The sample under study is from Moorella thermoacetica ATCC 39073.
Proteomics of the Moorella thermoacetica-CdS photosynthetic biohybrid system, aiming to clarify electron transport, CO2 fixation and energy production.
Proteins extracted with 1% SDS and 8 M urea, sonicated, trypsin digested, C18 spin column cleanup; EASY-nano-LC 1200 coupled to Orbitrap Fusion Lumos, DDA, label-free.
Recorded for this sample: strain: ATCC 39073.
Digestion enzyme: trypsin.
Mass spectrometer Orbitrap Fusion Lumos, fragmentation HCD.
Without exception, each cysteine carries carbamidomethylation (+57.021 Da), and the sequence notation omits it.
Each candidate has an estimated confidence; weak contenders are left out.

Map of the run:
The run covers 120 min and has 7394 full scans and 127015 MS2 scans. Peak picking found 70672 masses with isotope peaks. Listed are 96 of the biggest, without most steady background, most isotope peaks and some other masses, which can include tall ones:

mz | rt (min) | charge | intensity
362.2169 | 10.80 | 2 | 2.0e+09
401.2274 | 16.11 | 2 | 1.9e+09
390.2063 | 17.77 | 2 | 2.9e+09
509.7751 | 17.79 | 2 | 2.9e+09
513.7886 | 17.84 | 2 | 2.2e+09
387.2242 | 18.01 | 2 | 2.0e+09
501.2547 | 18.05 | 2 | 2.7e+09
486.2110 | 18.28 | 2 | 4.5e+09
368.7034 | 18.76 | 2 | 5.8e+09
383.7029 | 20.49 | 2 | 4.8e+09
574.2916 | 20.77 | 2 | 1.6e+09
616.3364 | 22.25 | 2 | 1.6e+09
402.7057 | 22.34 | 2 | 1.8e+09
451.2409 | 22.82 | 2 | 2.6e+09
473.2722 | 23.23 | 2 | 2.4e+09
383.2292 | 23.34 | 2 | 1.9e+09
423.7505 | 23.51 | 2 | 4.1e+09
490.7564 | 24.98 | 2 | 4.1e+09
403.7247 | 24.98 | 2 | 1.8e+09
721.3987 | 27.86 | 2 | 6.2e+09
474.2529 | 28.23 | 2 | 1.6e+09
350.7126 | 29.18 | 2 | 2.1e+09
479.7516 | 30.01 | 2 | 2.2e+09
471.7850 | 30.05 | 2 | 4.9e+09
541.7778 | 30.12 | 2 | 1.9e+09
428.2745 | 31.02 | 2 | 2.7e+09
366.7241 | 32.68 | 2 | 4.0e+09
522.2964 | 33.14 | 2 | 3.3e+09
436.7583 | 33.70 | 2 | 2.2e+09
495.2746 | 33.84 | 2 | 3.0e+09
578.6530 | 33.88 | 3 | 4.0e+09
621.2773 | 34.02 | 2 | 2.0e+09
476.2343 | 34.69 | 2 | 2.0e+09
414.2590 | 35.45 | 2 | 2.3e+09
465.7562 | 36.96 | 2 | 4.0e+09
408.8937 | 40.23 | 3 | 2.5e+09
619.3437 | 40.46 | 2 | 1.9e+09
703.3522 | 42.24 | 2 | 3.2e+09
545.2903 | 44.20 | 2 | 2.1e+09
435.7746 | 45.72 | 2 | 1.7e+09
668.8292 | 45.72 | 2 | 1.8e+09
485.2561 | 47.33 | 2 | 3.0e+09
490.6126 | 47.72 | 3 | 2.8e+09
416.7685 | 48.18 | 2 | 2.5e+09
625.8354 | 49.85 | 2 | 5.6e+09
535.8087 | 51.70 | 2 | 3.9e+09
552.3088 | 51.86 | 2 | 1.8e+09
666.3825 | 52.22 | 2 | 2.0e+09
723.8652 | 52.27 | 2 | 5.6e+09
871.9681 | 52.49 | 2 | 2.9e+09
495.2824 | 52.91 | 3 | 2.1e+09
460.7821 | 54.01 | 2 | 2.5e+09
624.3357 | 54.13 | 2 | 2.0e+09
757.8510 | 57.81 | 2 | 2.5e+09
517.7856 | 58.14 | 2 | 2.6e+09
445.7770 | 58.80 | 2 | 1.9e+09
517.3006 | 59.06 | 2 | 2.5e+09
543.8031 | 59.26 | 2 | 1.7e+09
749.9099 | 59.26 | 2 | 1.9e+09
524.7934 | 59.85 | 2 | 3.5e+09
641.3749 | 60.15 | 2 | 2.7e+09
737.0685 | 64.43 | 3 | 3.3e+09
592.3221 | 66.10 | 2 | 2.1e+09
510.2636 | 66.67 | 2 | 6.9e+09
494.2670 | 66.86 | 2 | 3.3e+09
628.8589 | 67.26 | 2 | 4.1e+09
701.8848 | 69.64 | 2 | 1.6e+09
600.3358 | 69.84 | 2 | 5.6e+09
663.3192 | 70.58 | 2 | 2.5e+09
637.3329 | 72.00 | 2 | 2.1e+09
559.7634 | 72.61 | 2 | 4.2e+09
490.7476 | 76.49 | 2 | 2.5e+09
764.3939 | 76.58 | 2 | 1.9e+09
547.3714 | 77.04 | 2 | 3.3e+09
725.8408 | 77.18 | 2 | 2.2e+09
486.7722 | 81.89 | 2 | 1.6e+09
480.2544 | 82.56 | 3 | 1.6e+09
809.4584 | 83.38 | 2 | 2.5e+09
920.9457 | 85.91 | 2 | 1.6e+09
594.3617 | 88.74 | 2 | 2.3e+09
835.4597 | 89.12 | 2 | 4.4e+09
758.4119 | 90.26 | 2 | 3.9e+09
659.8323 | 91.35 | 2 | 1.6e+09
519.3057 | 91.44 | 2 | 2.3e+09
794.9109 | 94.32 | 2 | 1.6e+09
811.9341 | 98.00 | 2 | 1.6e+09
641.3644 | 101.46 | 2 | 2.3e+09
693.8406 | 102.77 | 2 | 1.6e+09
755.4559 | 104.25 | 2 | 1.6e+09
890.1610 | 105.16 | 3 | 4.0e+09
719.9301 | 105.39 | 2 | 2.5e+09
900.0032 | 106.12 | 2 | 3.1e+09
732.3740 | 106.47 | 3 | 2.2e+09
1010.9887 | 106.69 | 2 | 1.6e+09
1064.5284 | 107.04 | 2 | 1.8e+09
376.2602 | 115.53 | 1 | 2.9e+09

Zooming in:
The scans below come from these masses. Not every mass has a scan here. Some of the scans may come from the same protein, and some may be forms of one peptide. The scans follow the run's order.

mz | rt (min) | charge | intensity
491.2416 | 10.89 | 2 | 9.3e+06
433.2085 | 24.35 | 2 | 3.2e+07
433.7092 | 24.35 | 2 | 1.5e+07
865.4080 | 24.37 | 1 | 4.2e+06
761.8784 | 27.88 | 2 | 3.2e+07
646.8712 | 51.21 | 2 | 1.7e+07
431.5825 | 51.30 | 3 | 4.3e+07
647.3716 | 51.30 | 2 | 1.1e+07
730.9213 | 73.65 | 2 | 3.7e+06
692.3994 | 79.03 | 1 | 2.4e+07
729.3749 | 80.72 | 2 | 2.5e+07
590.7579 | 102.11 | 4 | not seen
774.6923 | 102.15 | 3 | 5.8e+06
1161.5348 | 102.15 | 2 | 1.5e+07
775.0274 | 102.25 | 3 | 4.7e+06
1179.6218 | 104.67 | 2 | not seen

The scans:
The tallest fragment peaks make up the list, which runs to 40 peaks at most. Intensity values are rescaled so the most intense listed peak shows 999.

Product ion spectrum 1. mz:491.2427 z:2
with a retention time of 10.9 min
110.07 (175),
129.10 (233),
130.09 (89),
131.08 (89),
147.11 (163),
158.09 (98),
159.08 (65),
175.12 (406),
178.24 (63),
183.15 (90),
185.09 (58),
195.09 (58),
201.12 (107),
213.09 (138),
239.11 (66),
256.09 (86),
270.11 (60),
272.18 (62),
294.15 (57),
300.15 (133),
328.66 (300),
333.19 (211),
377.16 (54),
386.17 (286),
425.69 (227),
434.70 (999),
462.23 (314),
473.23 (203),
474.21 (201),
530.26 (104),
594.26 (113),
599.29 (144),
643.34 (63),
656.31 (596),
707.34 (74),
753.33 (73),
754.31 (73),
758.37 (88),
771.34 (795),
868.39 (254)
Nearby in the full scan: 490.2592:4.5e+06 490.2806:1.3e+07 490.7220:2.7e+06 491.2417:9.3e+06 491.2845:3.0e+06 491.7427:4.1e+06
Best hit: LPDGHEASR, secure, 99%
Protein: NUDIX hydrolase (Moth_1504, Q2RIC6)
Fragment matches:
110.07 (175) Imm-H,
129.10 (233) ?,
130.09 (89) ?,
131.08 (89) internal AS-CO,
147.11 (163) ?,
158.09 (98) y1-NH3,
159.08 (65) internal AS,
175.12 (406) y1,
178.24 (63) ?,
183.15 (90) a2,
185.09 (58) internal PD-CO,
195.09 (58) ?,
201.12 (107) ?,
213.09 (138) internal PD,
239.11 (66) ?,
256.09 (86) ?,
270.11 (60) internal PDG,
272.18 (62) ?,
294.15 (57) ?,
300.15 (133) y5^2,
328.66 (300) y6^2,
333.19 (211) y3,
377.16 (54) y7-H2O^2,
386.17 (286) y7^2,
425.69 (227) y8-H2O^2,
434.70 (999) y8^2,
462.23 (314) y4,
473.23 (203) ?,
474.21 (201) ?,
530.26 (104) ?,
594.26 (113) ?,
599.29 (144) y5,
643.34 (63) ?,
656.31 (596) y6,
707.34 (74) ?,
753.33 (73) y7-H2O,
754.31 (73) y7-NH3,
758.37 (88) ?,
771.34 (795) y7,
868.39 (254) y8

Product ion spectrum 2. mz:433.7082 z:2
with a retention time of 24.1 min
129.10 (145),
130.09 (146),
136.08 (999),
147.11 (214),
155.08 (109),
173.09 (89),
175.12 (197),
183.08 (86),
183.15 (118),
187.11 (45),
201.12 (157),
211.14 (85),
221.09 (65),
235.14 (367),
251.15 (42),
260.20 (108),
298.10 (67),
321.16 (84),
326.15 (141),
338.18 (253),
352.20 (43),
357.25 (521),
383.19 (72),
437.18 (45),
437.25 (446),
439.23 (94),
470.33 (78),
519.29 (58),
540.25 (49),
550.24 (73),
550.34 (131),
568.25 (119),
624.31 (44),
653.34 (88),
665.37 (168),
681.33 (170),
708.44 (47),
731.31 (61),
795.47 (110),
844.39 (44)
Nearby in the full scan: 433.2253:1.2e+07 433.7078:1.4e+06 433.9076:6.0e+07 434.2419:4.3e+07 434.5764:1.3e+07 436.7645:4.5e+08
Best hit: no peptide assigned

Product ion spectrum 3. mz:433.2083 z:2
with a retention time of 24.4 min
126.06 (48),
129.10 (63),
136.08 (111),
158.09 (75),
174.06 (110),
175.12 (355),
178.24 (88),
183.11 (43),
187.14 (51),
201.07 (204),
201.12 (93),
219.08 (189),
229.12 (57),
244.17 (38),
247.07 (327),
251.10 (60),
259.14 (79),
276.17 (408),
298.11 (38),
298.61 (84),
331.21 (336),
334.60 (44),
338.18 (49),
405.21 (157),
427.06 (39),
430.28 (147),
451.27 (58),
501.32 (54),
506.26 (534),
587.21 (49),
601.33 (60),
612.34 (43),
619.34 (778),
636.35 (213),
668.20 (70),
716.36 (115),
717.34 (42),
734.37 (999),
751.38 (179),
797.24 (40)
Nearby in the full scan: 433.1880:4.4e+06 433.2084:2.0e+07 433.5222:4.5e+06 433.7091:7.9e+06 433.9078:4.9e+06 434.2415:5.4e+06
Best hit: MDLTETR, secure, 99%
Protein: NUDIX hydrolase (Moth_1504, Q2RIC6)
Fragment matches:
126.06 (48) ?,
129.10 (63) ?,
136.08 (111) ?,
158.09 (75) y1-NH3,
174.06 (110) ?,
175.12 (355) y1,
178.24 (88) ?,
183.11 (43) ?,
187.14 (51) ?,
201.07 (204) ?,
201.12 (93) internal DL-CO,
219.08 (189) a2,
229.12 (57) internal DL,
244.17 (38) ?,
247.07 (327) b2,
251.10 (60) ?,
259.14 (79) y2-NH3,
276.17 (408) y2,
298.11 (38) ?,
298.61 (84) ?,
331.21 (336) ?,
334.60 (44) ?,
338.18 (49) ?,
405.21 (157) y3,
427.06 (39) ?,
430.28 (147) ?,
451.27 (58) ?,
501.32 (54) ?,
506.26 (534) y4,
587.21 (49) ?,
601.33 (60) y5-H2O,
612.34 (43) ?,
619.34 (778) y5,
636.35 (213) ?,
668.20 (70) ?,
716.36 (115) y6-H2O,
717.34 (42) y6-NH3,
734.37 (999) y6,
751.38 (179) ?,
797.24 (40) ?

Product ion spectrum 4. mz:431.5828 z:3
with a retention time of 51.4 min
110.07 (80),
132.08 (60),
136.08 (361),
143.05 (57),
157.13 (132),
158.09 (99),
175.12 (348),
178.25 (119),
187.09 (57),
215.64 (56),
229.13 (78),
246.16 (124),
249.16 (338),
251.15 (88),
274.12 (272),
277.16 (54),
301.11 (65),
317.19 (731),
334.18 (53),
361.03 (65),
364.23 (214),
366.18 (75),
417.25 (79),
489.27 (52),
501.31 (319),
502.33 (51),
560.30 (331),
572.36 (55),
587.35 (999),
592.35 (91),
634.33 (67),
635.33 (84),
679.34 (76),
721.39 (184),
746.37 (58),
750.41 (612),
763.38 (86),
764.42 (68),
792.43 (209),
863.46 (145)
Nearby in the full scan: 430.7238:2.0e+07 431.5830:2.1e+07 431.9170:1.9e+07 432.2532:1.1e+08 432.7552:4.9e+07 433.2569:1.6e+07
Best hit: LLHLDEAAIAAR, secure, 99%
Protein: Amidohydrolase (Moth_1957, Q2RH34)
Fragment matches:
110.07 (80) Imm-H,
132.08 (60) ?,
136.08 (361) ?,
143.05 (57) ?,
157.13 (132) ?,
158.09 (99) y1-NH3,
175.12 (348) y1,
178.25 (119) ?,
187.09 (57) ?,
215.64 (56) y4^2,
229.13 (78) y2-NH3,
246.16 (124) y2,
249.16 (338) ?,
251.15 (88) ?,
274.12 (272) ?,
277.16 (54) ?,
301.11 (65) ?,
317.19 (731) y3,
334.18 (53) ?,
361.03 (65) ?,
364.23 (214) b3,
366.18 (75) internal HLD,
417.25 (79) ?,
489.27 (52) ?,
501.31 (319) y5,
502.33 (51) ?,
560.30 (331) ?,
572.36 (55) y6,
587.35 (999) ?,
592.35 (91) b5,
634.33 (67) ?,
635.33 (84) ?,
679.34 (76) ?,
721.39 (184) b6,
746.37 (58) ?,
750.41 (612) ?,
763.38 (86) ?,
764.42 (68) ?,
792.43 (209) b7,
863.46 (145) b8
Probable co-eluting peptide: IYGILER/2 at m/z 432.25, with b2 277.16, b3 334.18, y3 417.25, y5 587.35, y6 750.41

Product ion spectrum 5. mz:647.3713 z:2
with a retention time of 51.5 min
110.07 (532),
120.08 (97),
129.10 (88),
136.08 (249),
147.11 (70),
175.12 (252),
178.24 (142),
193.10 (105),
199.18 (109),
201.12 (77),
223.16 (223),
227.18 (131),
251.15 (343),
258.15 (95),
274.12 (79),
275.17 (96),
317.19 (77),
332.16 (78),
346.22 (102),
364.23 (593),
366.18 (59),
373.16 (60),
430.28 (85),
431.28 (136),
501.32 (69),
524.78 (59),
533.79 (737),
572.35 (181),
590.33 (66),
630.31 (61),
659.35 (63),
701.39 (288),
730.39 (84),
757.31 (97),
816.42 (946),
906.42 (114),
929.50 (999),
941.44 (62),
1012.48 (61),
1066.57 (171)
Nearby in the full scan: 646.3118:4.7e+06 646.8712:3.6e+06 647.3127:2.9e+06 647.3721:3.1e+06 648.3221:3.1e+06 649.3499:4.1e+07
Best hit: LLHLDEAAIAAR as its M+1 isotope, secure, 99%
Protein: Amidohydrolase (Moth_1957, Q2RH34)
Fragment matches:
110.07 (532) Imm-H,
120.08 (97) ?,
129.10 (88) ?,
136.08 (249) ?,
147.11 (70) ?,
175.12 (252) y1,
178.24 (142) ?,
193.10 (105) ?,
199.18 (109) a2,
201.12 (77) ?,
223.16 (223) internal LH-CO,
227.18 (131) b2,
251.15 (343) internal LH,
258.15 (95) ?,
274.12 (79) ?,
275.17 (96) ?,
317.19 (77) ?,
332.16 (78) ?,
346.22 (102) b3-H2O,
364.23 (593) b3,
366.18 (59) internal HLD,
373.16 (60) ?,
430.28 (85) y4,
431.28 (136) ?,
501.32 (69) y5,
524.78 (59) y10-H2O^2,
533.79 (737) y10^2,
572.35 (181) y6,
590.33 (66) y11^2,
630.31 (61) ?,
659.35 (63) ?,
701.39 (288) y7,
730.39 (84) ?,
757.31 (97) ?,
816.42 (946) y8,
906.42 (114) ?,
929.50 (999) y9,
941.44 (62) ?,
1012.48 (61) ?,
1066.57 (171) y10

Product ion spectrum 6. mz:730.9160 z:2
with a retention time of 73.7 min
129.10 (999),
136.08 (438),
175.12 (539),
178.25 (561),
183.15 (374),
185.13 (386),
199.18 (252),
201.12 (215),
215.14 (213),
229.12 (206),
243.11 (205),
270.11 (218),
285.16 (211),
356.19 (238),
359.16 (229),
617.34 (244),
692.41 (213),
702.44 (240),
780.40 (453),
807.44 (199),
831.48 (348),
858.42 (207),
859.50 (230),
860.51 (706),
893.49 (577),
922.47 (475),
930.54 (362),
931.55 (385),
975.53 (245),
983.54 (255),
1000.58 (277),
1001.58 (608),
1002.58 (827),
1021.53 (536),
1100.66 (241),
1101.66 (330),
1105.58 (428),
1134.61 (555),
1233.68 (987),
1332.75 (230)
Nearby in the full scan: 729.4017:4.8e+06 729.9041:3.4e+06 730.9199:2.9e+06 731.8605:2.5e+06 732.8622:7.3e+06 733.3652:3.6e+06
Best hit: LAVNGILGPNTIAAH, uncertain, 60%
Protein: Amidohydrolase (Moth_1957, Q2RH34), if the peptide is right
Fragment matches:
129.10 (999) ?,
136.08 (438) ?,
175.12 (539) ?,
178.25 (561) ?,
183.15 (374) ?,
185.13 (386) b2,
199.18 (252) ?,
201.12 (215) ?,
215.14 (213) ?,
229.12 (206) ?,
243.11 (205) ?,
270.11 (218) ?,
285.16 (211) ?,
356.19 (238) ?,
359.16 (229) ?,
617.34 (244) ?,
692.41 (213) ?,
702.44 (240) ?,
780.40 (453) y8,
807.44 (199) ?,
831.48 (348) ?,
858.42 (207) ?,
859.50 (230) ?,
860.51 (706) ?,
893.49 (577) y9,
922.47 (475) ?,
930.54 (362) ?,
931.55 (385) b10-H2O,
975.53 (245) ?,
983.54 (255) ?,
1000.58 (277) ?,
1001.58 (608) ?,
1002.58 (827) ?,
1021.53 (536) ?,
1100.66 (241) ?,
1101.66 (330) ?,
1105.58 (428) ?,
1134.61 (555) ?,
1233.68 (987) ?,
1332.75 (230) ?

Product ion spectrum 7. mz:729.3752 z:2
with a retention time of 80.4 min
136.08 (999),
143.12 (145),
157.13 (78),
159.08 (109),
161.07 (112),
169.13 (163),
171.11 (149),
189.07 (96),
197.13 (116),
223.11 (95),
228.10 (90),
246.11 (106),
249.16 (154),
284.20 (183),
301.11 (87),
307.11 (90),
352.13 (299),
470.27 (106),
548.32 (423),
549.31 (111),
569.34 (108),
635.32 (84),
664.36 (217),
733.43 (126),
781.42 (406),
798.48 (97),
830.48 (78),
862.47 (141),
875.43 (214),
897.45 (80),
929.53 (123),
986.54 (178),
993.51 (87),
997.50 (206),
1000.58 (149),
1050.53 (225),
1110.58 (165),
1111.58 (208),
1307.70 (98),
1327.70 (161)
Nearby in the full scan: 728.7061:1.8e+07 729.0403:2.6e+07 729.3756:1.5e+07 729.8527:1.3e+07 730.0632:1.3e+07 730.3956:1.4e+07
Best hit: VAEGIQDVEDALAK, outside chance, 25%
Protein: Amidohydrolase (Moth_1957, Q2RH34), if the peptide is right
Fragment matches:
136.08 (999) ?,
143.12 (145) a2,
157.13 (78) ?,
159.08 (109) ?,
161.07 (112) ?,
169.13 (163) ?,
171.11 (149) b2,
189.07 (96) ?,
197.13 (116) ?,
223.11 (95) ?,
228.10 (90) ?,
246.11 (106) ?,
249.16 (154) ?,
284.20 (183) ?,
301.11 (87) ?,
307.11 (90) ?,
352.13 (299) ?,
470.27 (106) ?,
548.32 (423) ?,
549.31 (111) ?,
569.34 (108) ?,
635.32 (84) y12-H2O^2,
664.36 (217) ?,
733.43 (126) ?,
781.42 (406) ?,
798.48 (97) ?,
830.48 (78) ?,
862.47 (141) ?,
875.43 (214) ?,
897.45 (80) ?,
929.53 (123) ?,
986.54 (178) ?,
993.51 (87) ?,
997.50 (206) ?,
1000.58 (149) ?,
1050.53 (225) ?,
1110.58 (165) ?,
1111.58 (208) ?,
1307.70 (98) ?,
1327.70 (161) ?

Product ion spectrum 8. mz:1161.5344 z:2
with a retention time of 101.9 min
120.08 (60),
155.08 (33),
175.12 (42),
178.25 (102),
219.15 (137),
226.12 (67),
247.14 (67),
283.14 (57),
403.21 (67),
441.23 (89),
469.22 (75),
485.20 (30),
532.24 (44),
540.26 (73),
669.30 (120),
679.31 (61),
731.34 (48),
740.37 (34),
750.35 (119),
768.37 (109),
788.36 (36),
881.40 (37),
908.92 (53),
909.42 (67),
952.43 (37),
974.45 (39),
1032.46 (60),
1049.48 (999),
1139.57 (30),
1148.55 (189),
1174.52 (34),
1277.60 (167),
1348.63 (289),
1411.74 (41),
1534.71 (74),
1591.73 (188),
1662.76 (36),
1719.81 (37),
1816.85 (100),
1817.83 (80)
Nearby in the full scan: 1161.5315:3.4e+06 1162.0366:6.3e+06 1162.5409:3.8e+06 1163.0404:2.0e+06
Best hit: FVSGDPGAGWAEVPAMAFENNR, secure, 99%
Protein: Amidohydrolase (Moth_1957, Q2RH34)
Fragment matches:
120.08 (60) Imm-F,
155.08 (33) internal PG,
175.12 (42) y1,
178.25 (102) ?,
219.15 (137) a2,
226.12 (67) internal PGA,
247.14 (67) b2,
283.14 (57) internal PGAG,
403.21 (67) y3,
441.23 (89) ?,
469.22 (75) internal PGAGW,
485.20 (30) ?,
532.24 (44) y4,
540.26 (73) internal PGAGWA,
669.30 (120) ?,
679.31 (61) y5,
731.34 (48) b8,
740.37 (34) ?,
750.35 (119) y6,
768.37 (109) ?,
788.36 (36) b9,
881.40 (37) y7,
908.92 (53) y17^2,
909.42 (67) y17^2 13C,
952.43 (37) y8,
974.45 (39) b10,
1032.46 (60) y9-NH3,
1049.48 (999) y9,
1139.57 (30) ?,
1148.55 (189) y10,
1174.52 (34) b12,
1277.60 (167) y11,
1348.63 (289) y12,
1411.74 (41) ?,
1534.71 (74) y13,
1591.73 (188) y14,
1662.76 (36) y15,
1719.81 (37) y16,
1816.85 (100) y17,
1817.83 (80) ?

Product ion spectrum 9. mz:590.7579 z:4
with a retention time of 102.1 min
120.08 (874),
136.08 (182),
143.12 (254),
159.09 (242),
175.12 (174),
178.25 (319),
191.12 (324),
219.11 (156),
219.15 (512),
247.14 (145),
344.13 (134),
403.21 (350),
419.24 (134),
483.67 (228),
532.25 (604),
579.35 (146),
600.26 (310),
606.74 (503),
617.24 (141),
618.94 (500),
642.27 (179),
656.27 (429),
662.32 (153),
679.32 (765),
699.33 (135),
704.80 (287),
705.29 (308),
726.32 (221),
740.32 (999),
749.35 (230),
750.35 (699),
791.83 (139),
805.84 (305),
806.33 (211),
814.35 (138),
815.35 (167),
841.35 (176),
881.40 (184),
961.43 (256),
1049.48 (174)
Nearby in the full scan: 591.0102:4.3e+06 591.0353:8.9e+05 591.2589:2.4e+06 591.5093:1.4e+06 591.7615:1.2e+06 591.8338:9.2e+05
Best hit: FVSGDPGAGWAEVPAMAFENNR plus a calcium ion in place of two protons (+37.947 Da), site not determined, uncertain, 40%
Protein: Amidohydrolase (Moth_1957, Q2RH34), if the peptide is right
Fragment matches:
120.08 (874) Imm-F,
136.08 (182) ?,
143.12 (254) ?,
159.09 (242) Imm-W,
175.12 (174) y1,
178.25 (319) ?,
191.12 (324) internal AF-CO,
219.11 (156) internal AF,
219.15 (512) a2,
247.14 (145) b2,
344.13 (134) ?,
403.21 (350) y3,
419.24 (134) ?,
483.67 (228) ?,
532.25 (604) y4,
579.35 (146) ?,
600.26 (310) ?,
606.74 (503) ?,
617.24 (141) ?,
618.94 (500) ?,
642.27 (179) ?,
656.27 (429) ?,
662.32 (153) ?,
679.32 (765) y5,
699.33 (135) ?,
704.80 (287) ?,
705.29 (308) ?,
726.32 (221) ?,
740.32 (999) ?,
749.35 (230) ?,
750.35 (699) y6,
791.83 (139) ?,
805.84 (305) ?,
806.33 (211) ?,
814.35 (138) ?,
815.35 (167) y14^2,
841.35 (176) ?,
881.40 (184) y7,
961.43 (256) ?,
1049.48 (174) y9

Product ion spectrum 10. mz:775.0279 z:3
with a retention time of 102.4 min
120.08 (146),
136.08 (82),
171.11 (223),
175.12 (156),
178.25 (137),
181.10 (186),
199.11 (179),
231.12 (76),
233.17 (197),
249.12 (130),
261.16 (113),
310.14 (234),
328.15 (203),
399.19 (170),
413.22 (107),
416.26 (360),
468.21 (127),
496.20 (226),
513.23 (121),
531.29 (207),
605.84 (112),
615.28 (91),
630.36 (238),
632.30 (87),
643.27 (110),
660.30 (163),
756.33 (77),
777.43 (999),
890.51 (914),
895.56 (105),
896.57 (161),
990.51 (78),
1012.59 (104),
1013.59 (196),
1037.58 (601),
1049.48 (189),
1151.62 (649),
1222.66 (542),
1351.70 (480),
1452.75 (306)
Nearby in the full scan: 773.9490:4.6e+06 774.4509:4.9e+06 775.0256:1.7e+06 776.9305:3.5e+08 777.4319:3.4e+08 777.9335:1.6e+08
Best hit: FVSGDPGAGWAEVPAMAFENNR as its M+1 isotope, uncertain, 50%
Protein: Amidohydrolase (Moth_1957, Q2RH34), if the peptide is right
Fragment matches:
120.08 (146) Imm-F,
136.08 (82) ?,
171.11 (223) ?,
175.12 (156) y1,
178.25 (137) ?,
181.10 (186) ?,
199.11 (179) ?,
231.12 (76) ?,
233.17 (197) ?,
249.12 (130) ?,
261.16 (113) ?,
310.14 (234) ?,
328.15 (203) ?,
399.19 (170) ?,
413.22 (107) ?,
416.26 (360) ?,
468.21 (127) y8-NH3^2,
496.20 (226) ?,
513.23 (121) ?,
531.29 (207) ?,
605.84 (112) ?,
615.28 (91) ?,
630.36 (238) ?,
632.30 (87) a7,
643.27 (110) ?,
660.30 (163) b7,
756.33 (77) ?,
777.43 (999) ?,
890.51 (914) ?,
895.56 (105) ?,
896.57 (161) ?,
990.51 (78) ?,
1012.59 (104) ?,
1013.59 (196) ?,
1037.58 (601) ?,
1049.48 (189) y9,
1151.62 (649) ?,
1222.66 (542) ?,
1351.70 (480) ?,
1452.75 (306) ?

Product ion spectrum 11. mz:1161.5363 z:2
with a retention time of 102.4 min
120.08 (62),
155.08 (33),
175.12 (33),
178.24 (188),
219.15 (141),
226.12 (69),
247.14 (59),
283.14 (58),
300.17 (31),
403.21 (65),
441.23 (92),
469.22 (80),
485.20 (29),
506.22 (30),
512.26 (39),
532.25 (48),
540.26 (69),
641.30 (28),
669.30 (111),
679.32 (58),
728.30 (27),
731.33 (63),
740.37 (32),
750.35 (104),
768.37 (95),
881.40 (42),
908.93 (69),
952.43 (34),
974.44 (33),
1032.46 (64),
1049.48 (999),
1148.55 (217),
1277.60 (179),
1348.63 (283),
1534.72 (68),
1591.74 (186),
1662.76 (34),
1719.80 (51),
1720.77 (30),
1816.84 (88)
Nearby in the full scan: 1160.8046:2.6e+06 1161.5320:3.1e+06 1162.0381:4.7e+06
The same precursor as scan 8. Shared peaks include that scan's y11, y12, y13, y14, y15, y16, y17 and y17^2.
Best hit: FVSGDPGAGWAEVPAMAFENNR, secure, 99%
Protein: Amidohydrolase (Moth_1957, Q2RH34)
Fragment matches:
120.08 (62) Imm-F,
155.08 (33) internal PG,
175.12 (33) y1,
178.24 (188) ?,
219.15 (141) a2,
226.12 (69) internal PGA,
247.14 (59) b2,
283.14 (58) internal PGAG,
300.17 (31) ?,
403.21 (65) y3,
441.23 (92) ?,
469.22 (80) internal PGAGW,
485.20 (29) ?,
506.22 (30) b5,
512.26 (39) ?,
532.25 (48) y4,
540.26 (69) internal PGAGWA,
641.30 (28) ?,
669.30 (111) ?,
679.32 (58) y5,
728.30 (27) ?,
731.33 (63) b8,
740.37 (32) ?,
750.35 (104) y6,
768.37 (95) ?,
881.40 (42) y7,
908.93 (69) y17^2,
952.43 (34) y8,
974.44 (33) b10,
1032.46 (64) y9-NH3,
1049.48 (999) y9,
1148.55 (217) y10,
1277.60 (179) y11,
1348.63 (283) y12,
1534.72 (68) y13,
1591.74 (186) y14,
1662.76 (34) y15,
1719.80 (51) y16,
1720.77 (30) ?,
1816.84 (88) y17

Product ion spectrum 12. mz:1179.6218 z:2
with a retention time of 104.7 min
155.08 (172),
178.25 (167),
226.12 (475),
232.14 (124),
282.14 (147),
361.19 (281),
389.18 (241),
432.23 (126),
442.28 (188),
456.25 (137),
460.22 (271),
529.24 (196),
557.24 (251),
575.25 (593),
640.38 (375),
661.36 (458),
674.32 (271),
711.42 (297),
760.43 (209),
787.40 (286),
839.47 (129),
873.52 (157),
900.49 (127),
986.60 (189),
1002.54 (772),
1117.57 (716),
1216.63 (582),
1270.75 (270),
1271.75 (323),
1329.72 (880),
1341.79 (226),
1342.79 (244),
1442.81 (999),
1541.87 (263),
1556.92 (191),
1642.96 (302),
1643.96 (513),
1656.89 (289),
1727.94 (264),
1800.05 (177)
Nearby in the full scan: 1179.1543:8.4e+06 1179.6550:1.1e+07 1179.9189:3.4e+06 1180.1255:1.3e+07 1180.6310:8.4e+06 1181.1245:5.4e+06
Best hit: LEPGAYADVILVDYQAPTPLGR, secure, 99%
Protein: Amidohydrolase (Moth_1957, Q2RH34)
Fragment matches:
155.08 (172) internal PG,
178.25 (167) ?,
226.12 (475) internal PGA,
232.14 (124) y2,
282.14 (147) ?,
361.19 (281) ?,
389.18 (241) internal PGAY,
432.23 (126) ?,
442.28 (188) y4,
456.25 (137) ?,
460.22 (271) internal YQAP,
529.24 (196) ?,
557.24 (251) ?,
575.25 (593) internal PGAYAD,
640.38 (375) y6,
661.36 (458) ?,
674.32 (271) ?,
711.42 (297) y7,
760.43 (209) ?,
787.40 (286) ?,
839.47 (129) y8,
873.52 (157) ?,
900.49 (127) ?,
986.60 (189) ?,
1002.54 (772) y9,
1117.57 (716) y10,
1216.63 (582) y11,
1270.75 (270) ?,
1271.75 (323) ?,
1329.72 (880) y12,
1341.79 (226) ?,
1342.79 (244) ?,
1442.81 (999) y13,
1541.87 (263) y14,
1556.92 (191) ?,
1642.96 (302) ?,
1643.96 (513) ?,
1656.89 (289) y15,
1727.94 (264) y16,
1800.05 (177) ?

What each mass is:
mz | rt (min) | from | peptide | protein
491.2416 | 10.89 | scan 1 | LPDGHEASR | NUDIX hydrolase (Q2RIC6)
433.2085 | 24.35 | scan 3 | MDLTETR | NUDIX hydrolase (Q2RIC6)
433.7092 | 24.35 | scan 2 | unlabelled | -
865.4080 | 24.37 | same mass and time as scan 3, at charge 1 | MDLTETR | NUDIX hydrolase (Q2RIC6)
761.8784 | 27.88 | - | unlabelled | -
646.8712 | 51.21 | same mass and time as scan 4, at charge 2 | LLHLDEAAIAAR | Amidohydrolase (Q2RH34)
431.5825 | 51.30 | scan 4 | LLHLDEAAIAAR | Amidohydrolase (Q2RH34)
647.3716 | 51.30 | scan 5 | LLHLDEAAIAAR as its M+1 isotope | Amidohydrolase (Q2RH34)
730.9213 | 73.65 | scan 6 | LAVNGILGPNTIAAH (uncertain) | Amidohydrolase (Q2RH34), if the peptide is right
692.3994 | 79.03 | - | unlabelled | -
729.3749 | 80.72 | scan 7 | VAEGIQDVEDALAK (only a guess) | Amidohydrolase (Q2RH34), if the peptide is right
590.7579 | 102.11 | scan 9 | FVSGDPGAGWAEVPAMAFENNR, carrying a calcium ion in place of two protons (+37.947 Da) at an undetermined site (only a guess) | Amidohydrolase (Q2RH34), if the peptide is right
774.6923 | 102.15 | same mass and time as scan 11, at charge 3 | FVSGDPGAGWAEVPAMAFENNR | Amidohydrolase (Q2RH34)
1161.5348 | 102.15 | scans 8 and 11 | FVSGDPGAGWAEVPAMAFENNR | Amidohydrolase (Q2RH34)
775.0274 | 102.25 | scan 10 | FVSGDPGAGWAEVPAMAFENNR as its M+1 isotope (only a guess) | Amidohydrolase (Q2RH34), if the peptide is right
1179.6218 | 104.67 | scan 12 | LEPGAYADVILVDYQAPTPLGR | Amidohydrolase (Q2RH34)

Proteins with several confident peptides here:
- Scans 1 and 3: 2 peptides of NUDIX hydrolase (Moth_1504, Q2RIC6). These scans cover residues 1-7 and 28-36 of its 178 residues.
- Scans 4, 5, 8, 11 and 12: 3 peptides of Amidohydrolase (Moth_1957, Q2RH34). These scans cover residues 330-351, 365-386 and 418-429 of its 441 residues. Scans 6, 7, 9 and 10 may belong here too.